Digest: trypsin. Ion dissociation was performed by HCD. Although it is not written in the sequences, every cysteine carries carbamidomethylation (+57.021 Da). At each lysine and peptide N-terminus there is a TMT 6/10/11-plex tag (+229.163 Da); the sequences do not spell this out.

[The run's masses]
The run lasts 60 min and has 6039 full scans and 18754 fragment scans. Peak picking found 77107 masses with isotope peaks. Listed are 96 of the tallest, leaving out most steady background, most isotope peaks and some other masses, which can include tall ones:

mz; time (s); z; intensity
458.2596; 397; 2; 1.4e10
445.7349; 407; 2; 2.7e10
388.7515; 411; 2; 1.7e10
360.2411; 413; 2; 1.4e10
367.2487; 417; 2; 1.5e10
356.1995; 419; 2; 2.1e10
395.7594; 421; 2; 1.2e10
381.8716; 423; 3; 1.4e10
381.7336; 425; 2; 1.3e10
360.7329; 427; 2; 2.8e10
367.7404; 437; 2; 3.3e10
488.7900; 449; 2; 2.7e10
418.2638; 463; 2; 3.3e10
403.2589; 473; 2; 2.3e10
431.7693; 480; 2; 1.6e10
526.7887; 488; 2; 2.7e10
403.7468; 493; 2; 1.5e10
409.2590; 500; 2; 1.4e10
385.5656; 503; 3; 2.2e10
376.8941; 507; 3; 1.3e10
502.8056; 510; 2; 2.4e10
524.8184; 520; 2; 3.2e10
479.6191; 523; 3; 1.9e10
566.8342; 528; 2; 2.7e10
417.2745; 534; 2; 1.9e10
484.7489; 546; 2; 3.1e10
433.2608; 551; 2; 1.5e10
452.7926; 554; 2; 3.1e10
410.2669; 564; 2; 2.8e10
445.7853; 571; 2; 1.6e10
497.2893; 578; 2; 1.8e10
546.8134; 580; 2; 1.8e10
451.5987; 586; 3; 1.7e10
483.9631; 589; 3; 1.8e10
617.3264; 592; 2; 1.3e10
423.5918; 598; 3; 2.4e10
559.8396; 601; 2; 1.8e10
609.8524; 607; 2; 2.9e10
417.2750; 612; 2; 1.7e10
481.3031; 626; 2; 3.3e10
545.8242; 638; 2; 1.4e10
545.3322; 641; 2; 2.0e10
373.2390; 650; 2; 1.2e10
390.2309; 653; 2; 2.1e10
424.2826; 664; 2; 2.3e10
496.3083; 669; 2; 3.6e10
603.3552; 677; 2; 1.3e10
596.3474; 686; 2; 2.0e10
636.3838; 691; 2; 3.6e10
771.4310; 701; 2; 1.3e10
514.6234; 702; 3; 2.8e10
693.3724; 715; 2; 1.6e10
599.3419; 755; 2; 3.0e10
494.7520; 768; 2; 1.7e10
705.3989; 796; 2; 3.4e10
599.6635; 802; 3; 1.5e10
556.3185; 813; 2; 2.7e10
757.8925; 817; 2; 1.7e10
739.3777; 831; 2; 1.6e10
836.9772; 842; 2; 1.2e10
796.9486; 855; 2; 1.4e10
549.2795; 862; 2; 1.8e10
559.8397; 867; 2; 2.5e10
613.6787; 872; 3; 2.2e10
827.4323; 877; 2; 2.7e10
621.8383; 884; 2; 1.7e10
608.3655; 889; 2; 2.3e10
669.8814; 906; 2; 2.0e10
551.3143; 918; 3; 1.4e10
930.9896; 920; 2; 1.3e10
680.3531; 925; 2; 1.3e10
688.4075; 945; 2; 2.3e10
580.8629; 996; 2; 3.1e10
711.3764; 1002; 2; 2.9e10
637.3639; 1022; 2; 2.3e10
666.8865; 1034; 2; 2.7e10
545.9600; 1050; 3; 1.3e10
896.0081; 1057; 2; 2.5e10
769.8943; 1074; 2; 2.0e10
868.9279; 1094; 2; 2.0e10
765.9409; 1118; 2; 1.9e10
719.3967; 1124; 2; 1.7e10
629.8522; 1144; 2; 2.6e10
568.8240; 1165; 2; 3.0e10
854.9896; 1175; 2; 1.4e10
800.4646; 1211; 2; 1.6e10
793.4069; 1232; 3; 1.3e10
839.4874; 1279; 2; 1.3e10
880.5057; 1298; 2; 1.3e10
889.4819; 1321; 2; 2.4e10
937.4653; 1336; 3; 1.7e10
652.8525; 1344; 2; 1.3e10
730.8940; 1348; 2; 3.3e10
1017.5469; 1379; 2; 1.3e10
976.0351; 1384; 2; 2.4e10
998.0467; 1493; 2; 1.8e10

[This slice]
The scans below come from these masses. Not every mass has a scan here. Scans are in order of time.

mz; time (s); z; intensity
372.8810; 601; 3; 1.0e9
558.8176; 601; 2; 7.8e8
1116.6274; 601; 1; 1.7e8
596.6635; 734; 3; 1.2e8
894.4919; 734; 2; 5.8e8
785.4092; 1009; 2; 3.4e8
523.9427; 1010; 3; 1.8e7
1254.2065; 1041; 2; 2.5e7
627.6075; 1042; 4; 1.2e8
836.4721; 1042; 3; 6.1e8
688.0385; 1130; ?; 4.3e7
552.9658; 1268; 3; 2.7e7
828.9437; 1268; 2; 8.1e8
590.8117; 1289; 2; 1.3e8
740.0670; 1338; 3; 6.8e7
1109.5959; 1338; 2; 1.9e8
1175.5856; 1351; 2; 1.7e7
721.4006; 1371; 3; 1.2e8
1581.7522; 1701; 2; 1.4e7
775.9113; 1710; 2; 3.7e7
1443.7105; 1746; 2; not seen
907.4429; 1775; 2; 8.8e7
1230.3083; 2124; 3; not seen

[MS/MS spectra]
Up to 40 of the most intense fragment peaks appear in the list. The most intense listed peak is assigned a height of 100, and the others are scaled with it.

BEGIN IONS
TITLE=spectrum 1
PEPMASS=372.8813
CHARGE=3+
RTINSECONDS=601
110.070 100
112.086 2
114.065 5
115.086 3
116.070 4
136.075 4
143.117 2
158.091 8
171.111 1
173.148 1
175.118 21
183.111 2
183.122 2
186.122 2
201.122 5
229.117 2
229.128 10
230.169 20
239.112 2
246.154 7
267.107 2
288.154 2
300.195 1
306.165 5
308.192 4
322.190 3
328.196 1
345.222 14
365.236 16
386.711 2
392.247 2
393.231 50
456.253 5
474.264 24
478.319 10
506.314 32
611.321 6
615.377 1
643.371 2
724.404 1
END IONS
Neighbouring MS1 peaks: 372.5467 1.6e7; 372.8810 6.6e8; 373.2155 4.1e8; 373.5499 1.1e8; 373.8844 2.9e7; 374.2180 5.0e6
Candidates, best first: {"YLHEVAR": "99%"}
What each peak is: imm(H) at 110.070 | imm(R-NH3) at 112.086 | imm(Y) at 136.075 | int(VA-CO) at 143.117 | y1-NH3+ at 158.091 | int(VA) at 171.111 | y1+ at 175.118 | int(EV-CO) at 201.122 | int(EV) at 229.117 | y2-NH3+ at 229.128 | cleaved tag at 230.169 | int(HE-CO) at 239.112 | y2+ at 246.154 | int(HE) at 267.107 | y5++ at 306.165 | b3++ at 322.190 | y3-NH3+ at 328.196 | y3+ at 345.222 | a1+ at 365.236 | b4++ at 386.711 | b1+ at 393.231 | y4-H2O+ at 456.253 | y4+ at 474.264 | a2+ at 478.319 | b2+ at 506.314 | y5+ at 611.321 | a3+ at 615.377 | b3+ at 643.371 | y6+ at 724.404

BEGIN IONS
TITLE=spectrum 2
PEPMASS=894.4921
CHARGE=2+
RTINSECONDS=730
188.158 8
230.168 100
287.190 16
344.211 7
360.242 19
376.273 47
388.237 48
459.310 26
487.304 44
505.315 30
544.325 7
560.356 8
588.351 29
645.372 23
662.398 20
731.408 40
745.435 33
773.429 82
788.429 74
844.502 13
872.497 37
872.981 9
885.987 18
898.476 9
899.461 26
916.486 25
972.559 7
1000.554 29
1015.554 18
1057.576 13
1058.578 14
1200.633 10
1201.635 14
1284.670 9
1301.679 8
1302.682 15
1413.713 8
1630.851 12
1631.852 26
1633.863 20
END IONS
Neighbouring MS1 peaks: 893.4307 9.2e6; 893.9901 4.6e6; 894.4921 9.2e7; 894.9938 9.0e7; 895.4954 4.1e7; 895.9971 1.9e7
Candidates, best first: {"GTVTGQVQGPEEK": "99%"}
What each peak is: cleaved tag at 230.168 | b1+ at 287.190 | a2+ at 360.242 | y1+ at 376.273 | b2+ at 388.237 | a3+ at 459.310 | b3+ at 487.304 | y2+ at 505.315 | a4+ at 560.356 | b4+ at 588.351 | b5+ at 645.372 | y4+ at 731.408 | a6+ at 745.435 | b6+ at 773.429 | y5+ at 788.429 | a7+ at 844.502 | b7+ at 872.497 | precursor-NH3++ at 885.987 | y6-H2O+ at 898.476 | y6-NH3+ at 899.461 | y6+ at 916.486 | a8+ at 972.559 | b8+ at 1000.554 | y7+ at 1015.554 | b9+ at 1057.576 | b9+ isotope at 1058.578 | y9+ at 1200.633 | y9+ isotope at 1201.635 | y10+ at 1301.679

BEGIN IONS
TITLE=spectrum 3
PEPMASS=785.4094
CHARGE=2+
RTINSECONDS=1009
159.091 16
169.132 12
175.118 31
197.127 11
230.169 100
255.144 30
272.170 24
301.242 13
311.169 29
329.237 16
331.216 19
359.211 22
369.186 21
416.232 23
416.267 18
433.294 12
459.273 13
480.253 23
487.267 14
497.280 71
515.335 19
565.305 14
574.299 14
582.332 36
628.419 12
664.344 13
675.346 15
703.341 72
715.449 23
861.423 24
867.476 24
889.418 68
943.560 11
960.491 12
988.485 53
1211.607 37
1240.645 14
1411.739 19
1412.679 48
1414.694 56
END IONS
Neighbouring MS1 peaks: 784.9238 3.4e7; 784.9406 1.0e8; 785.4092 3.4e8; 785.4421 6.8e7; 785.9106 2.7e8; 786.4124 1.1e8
Candidates, best first: {"EGASEWVPVNPR": "99%"}
What each peak is: imm(W) at 159.091 | int(VP-CO) at 169.132 | y1+ at 175.118 | int(VP) at 197.127 | cleaved tag at 230.169 | y2-NH3+ at 255.144 | y2+ at 272.170 | int(PVN) at 311.169 | a1+ at 331.216 | b1+ at 359.211 | y3-NH3+ at 369.186 | b2+ at 416.232 | a3+ at 459.273 | b3+ at 487.267 | y5-NH3+ at 565.305 | b4+ at 574.299 | y5+ at 582.332 | a5+ at 675.346 | b5+ at 703.341 | a6+ at 861.423 | y7+ at 867.476 | b6+ at 889.418 | a7+ at 960.491 | b7+ at 988.485 | y11+ at 1211.607

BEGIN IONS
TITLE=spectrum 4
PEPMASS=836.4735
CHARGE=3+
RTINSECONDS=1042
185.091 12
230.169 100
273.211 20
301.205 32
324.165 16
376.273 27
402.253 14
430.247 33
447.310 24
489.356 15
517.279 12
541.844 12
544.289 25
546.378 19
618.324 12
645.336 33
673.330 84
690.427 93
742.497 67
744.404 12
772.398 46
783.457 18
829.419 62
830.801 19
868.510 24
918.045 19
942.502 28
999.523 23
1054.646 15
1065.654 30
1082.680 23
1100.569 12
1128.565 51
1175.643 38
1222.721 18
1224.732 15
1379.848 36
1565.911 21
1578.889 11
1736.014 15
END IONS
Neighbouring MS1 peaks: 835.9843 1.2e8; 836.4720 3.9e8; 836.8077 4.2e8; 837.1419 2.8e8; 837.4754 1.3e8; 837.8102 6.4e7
Candidates, best first: {"AENEVGIGEPSLPSRPVVAK": "99%"}
What each peak is: int(PS) at 185.091 | cleaved tag at 230.169 | a1+ at 273.211 | b1+ at 301.205 | y1+ at 376.273 | a2+ at 402.253 | b2+ at 430.247 | y2+ at 447.310 | y8++ at 541.844 | b3+ at 544.289 | y3+ at 546.378 | a4+ at 645.336 | b4+ at 673.330 | y11++ at 690.427 | y5+ at 742.497 | a5+ at 744.404 | b5+ at 772.398 | y13++ at 783.457 | b6+ at 829.419 | precursor-NH3+++ at 830.801 | y15++ at 868.510 | y16++ at 918.045 | b7+ at 942.502 | b8+ at 999.523 | y8-NH3+ at 1065.654 | y8+ at 1082.680 | a9+ at 1100.569 | b9+ at 1128.565 | y11+ at 1379.848 | y13+ at 1565.911 | y15+ at 1736.014

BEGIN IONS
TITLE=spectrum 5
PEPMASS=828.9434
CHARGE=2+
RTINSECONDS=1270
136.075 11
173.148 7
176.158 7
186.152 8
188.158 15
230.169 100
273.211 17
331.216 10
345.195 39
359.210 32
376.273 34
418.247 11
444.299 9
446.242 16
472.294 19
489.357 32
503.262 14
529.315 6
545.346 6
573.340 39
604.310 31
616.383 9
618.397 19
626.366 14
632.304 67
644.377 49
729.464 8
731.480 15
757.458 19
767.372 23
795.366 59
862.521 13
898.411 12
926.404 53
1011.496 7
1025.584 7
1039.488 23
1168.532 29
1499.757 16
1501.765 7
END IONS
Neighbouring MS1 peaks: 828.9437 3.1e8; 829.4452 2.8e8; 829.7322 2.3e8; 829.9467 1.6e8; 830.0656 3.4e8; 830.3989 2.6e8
Candidates, best first: {"DTGEYMLELK": "99%"}
What each peak is: imm(Y) at 136.075 | cleaved tag at 230.169 | b1+ at 345.195 | y1+ at 376.273 | a2+ at 418.247 | b2+ at 446.242 | y2+ at 489.357 | b3+ at 503.262 | a4+ at 604.310 | y3+ at 618.397 | b4+ at 632.304 | y4+ at 731.480 | a5+ at 767.372 | b5+ at 795.366 | y5+ at 862.521 | a6+ at 898.411 | b6+ at 926.404 | a7+ at 1011.496 | y6+ at 1025.584 | b7+ at 1039.488 | b8+ at 1168.532

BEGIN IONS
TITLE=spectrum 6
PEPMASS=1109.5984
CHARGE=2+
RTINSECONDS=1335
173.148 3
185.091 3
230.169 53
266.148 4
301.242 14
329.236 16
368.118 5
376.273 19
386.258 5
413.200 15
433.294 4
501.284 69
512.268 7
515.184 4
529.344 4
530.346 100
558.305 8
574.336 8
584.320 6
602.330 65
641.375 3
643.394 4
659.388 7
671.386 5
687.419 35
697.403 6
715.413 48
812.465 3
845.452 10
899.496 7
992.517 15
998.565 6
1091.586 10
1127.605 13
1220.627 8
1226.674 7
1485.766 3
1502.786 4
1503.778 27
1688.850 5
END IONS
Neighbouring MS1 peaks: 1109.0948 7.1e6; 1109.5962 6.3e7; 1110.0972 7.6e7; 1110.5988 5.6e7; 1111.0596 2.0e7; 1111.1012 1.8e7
Candidates, best first: {"VGDTIPSVEVFEGEPGK": "99%"}
What each peak is: int(PS) at 185.091 | cleaved tag at 230.169 | a1+ at 301.242 | b1+ at 329.236 | y1+ at 376.273 | b2+ at 386.258 | int(PSVE) at 413.200 | y2+ at 433.294 | b3+ at 501.284 | int(PSVEV) at 512.268 | y3+ at 530.346 | a4+ at 574.336 | b4-H2O+ at 584.320 | b4+ at 602.330 | y4-H2O+ at 641.375 | y4+ at 659.388 | a5+ at 687.419 | b5-H2O+ at 697.403 | b5+ at 715.413 | b6+ at 812.465 | y6+ at 845.452 | b7+ at 899.496 | y7+ at 992.517 | b8+ at 998.565 | y8+ at 1091.586 | b9+ at 1127.605 | y9+ at 1220.627 | b10+ at 1226.674 | y12-H2O+ at 1485.766 | b12+ at 1502.786 | y12+ at 1503.778 | b14+ at 1688.850

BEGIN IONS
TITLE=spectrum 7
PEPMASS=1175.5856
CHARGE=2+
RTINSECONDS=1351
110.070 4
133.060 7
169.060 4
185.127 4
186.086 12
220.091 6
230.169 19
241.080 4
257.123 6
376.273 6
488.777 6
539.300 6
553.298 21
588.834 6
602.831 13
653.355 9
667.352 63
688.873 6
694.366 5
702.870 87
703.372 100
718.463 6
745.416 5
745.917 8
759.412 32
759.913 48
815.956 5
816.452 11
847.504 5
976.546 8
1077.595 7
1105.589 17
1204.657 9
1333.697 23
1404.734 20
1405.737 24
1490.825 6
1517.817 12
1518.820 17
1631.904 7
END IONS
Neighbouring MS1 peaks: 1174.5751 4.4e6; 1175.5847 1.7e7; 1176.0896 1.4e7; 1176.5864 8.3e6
Candidates, best first: {"MKEEEVEALLAGQEDSN": "99%"}
What each peak is: y1+ at 133.060 | y2+ at 220.091 | cleaved tag at 230.169 | int(AGQ) at 257.123 | b8++ at 702.870 | b8++ isotope at 703.372 | b2+ at 718.463 | b9++ at 759.412 | b9++ isotope at 759.913 | b10++ at 815.956 | b3+ at 847.504 | b4+ at 976.546 | a5+ at 1077.595 | b5+ at 1105.589 | b6+ at 1204.657 | b7+ at 1333.697 | b8+ at 1404.734 | b8+ isotope at 1405.737 | b9+ at 1517.817 | b9+ isotope at 1518.820

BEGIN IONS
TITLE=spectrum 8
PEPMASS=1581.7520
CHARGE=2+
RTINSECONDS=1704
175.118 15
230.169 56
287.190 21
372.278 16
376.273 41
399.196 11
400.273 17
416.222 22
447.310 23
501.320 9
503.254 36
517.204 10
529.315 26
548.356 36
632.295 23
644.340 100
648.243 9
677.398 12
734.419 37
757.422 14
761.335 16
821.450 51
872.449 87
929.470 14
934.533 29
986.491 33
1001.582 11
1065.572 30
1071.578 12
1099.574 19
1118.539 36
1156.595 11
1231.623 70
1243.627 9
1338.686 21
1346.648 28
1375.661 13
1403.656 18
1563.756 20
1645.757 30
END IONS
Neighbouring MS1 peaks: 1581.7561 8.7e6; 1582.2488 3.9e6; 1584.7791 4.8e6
Candidates, best first: {"GLEDLDGGLGSCIPSDDLPFLEESPSGR with an M+1 precursor": "99%"}
What each peak is: y1+ at 175.118 | cleaved tag at 230.169 | b1+ at 287.190 | a2+ at 372.278 | y4-NH3+ at 399.196 | b2+ at 400.273 | y4+ at 416.222 | a3+ at 501.320 | y5+ at 503.254 | b3+ at 529.315 | y6+ at 632.295 | b4+ at 644.340 | b5+ at 757.422 | y7+ at 761.335 | b6+ at 872.449 | b7+ at 929.470 | b8+ at 986.491 | a9+ at 1071.578 | b9+ at 1099.574 | y10+ at 1118.539 | b10+ at 1156.595 | y11+ at 1231.623 | b11+ at 1243.627 | y12+ at 1346.648 | a12+ at 1375.661 | b12+ at 1403.656 | y15+ at 1645.757

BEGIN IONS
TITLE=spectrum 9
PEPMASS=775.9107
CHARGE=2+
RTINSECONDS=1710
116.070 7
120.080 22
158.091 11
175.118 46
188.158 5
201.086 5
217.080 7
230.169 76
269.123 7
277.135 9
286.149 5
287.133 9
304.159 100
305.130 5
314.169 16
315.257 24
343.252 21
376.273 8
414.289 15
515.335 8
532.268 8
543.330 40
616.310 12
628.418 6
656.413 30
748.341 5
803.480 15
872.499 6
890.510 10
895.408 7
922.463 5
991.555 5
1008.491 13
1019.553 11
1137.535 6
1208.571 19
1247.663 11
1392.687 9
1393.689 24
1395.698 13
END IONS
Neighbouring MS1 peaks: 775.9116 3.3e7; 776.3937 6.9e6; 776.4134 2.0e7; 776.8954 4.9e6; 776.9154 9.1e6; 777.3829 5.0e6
Candidates, best first: {"IAELFSELDER": "99%"}
What each peak is: imm(F) at 120.080 | y1-NH3+ at 158.091 | y1+ at 175.118 | int(AE) at 201.086 | int(SE) at 217.080 | cleaved tag at 230.169 | y2-H2O+ at 286.149 | y2-NH3+ at 287.133 | y2+ at 304.159 | int(AEL) at 314.169 | a1+ at 315.257 | b1+ at 343.252 | b2+ at 414.289 | a3+ at 515.335 | y4+ at 532.268 | b3+ at 543.330 | a4+ at 628.418 | b4+ at 656.413 | y6+ at 748.341 | b5+ at 803.480 | b6-H2O+ at 872.499 | b6+ at 890.510 | y7+ at 895.408 | a7+ at 991.555 | y8+ at 1008.491 | b7+ at 1019.553 | y9+ at 1137.535 | y10+ at 1208.571 | b9+ at 1247.663

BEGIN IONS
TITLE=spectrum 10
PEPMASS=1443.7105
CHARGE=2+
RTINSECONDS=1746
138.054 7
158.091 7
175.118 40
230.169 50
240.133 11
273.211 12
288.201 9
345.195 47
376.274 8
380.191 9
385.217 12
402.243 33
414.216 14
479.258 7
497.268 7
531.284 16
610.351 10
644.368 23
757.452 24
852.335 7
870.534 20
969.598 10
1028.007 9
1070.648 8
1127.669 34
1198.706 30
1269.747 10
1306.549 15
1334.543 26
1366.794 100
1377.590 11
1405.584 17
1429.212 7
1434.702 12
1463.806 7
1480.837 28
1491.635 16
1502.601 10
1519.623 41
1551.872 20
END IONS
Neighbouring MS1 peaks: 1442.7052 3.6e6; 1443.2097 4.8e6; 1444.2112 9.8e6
Candidates, best first: {"CVGSEVENACANPAAGTVILLENLR": "90%"}
What each peak is: y1-NH3+ at 158.091 | y1+ at 175.118 | cleaved tag at 230.169 | int(PAA) at 240.133 | y2+ at 288.201 | y3-NH3+ at 385.217 | y3+ at 402.243 | int(PAAGTV) at 497.268 | y4+ at 531.284 | y5+ at 644.368 | y6+ at 757.452 | y7+ at 870.534 | y8+ at 969.598 | y9+ at 1070.648 | y10+ at 1127.669 | y11+ at 1198.706 | y12+ at 1269.747 | y13+ at 1366.794 | y14-NH3+ at 1463.806 | y14+ at 1480.837 | y15+ at 1551.872

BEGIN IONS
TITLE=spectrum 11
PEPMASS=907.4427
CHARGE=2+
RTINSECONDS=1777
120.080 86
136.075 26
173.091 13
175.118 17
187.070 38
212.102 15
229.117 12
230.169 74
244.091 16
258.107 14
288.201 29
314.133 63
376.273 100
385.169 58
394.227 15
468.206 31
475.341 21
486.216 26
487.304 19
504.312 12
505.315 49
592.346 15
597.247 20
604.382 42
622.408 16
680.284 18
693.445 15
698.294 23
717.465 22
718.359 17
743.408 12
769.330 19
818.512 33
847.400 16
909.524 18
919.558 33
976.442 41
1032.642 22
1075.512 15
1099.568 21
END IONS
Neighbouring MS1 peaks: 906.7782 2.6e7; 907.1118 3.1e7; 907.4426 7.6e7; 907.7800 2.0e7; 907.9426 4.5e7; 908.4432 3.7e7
Candidates, best first: unidentified

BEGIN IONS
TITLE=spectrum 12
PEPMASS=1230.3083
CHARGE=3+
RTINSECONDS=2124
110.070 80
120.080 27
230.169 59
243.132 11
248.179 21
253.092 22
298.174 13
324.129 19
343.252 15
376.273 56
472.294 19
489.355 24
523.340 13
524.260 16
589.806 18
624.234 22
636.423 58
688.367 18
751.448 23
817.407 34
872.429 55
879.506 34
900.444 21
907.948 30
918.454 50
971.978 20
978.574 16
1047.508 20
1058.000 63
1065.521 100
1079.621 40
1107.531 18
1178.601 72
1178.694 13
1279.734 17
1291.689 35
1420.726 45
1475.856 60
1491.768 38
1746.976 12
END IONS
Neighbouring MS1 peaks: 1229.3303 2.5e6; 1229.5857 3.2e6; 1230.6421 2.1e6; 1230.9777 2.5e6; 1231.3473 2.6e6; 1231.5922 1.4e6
Candidates, best first: {"LESEETFILEAHDAQGDVPVTVTVQDFLK": "99%"}
What each peak is: imm(H) at 110.070 | imm(F) at 120.080 | cleaved tag at 230.169 | int(LE) at 243.132 | int(HD) at 253.092 | int(PVT) at 298.174 | int(AHD) at 324.129 | b1+ at 343.252 | y1+ at 376.273 | b2+ at 472.294 | y2+ at 489.355 | y3+ at 636.423 | b4+ at 688.367 | y4+ at 751.448 | b5+ at 817.407 | b13++ at 872.429 | y5+ at 879.506 | b6-H2O+ at 900.444 | b14++ at 907.948 | b6+ at 918.454 | b15++ at 971.978 | y6+ at 978.574 | b7-H2O+ at 1047.508 | b17++ at 1058.000 | b7+ at 1065.521 | y7+ at 1079.621 | b18++ at 1107.531 | b8+ at 1178.601 | y8+ at 1178.694 | y9+ at 1279.734 | b9+ at 1291.689 | b10+ at 1420.726 | y11+ at 1475.856 | b11+ at 1491.768 | y14+ at 1746.976

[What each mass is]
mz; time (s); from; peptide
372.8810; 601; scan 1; YLHEVAR
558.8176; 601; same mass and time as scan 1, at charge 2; YLHEVAR
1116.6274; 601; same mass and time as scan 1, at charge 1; YLHEVAR
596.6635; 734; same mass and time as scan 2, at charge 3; GTVTGQVQGPEEK
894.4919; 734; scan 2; GTVTGQVQGPEEK
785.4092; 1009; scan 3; EGASEWVPVNPR
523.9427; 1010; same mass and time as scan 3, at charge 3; EGASEWVPVNPR
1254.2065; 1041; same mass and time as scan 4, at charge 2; AENEVGIGEPSLPSRPVVAK
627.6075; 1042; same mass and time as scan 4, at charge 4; AENEVGIGEPSLPSRPVVAK
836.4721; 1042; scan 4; AENEVGIGEPSLPSRPVVAK
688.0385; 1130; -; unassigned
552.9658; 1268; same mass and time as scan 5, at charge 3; DTGEYMLELK
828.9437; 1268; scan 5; DTGEYMLELK
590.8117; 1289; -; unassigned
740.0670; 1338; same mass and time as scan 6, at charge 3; VGDTIPSVEVFEGEPGK
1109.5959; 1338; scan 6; VGDTIPSVEVFEGEPGK
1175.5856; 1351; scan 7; MKEEEVEALLAGQEDSN
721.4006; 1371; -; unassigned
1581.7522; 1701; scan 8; GLEDLDGGLGSCIPSDDLPFLEESPSGR with an M+1 precursor
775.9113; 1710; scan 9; IAELFSELDER
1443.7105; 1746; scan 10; CVGSEVENACANPAAGTVILLENLR
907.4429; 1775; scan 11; unassigned
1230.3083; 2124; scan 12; LESEETFILEAHDAQGDVPVTVTVQDFLK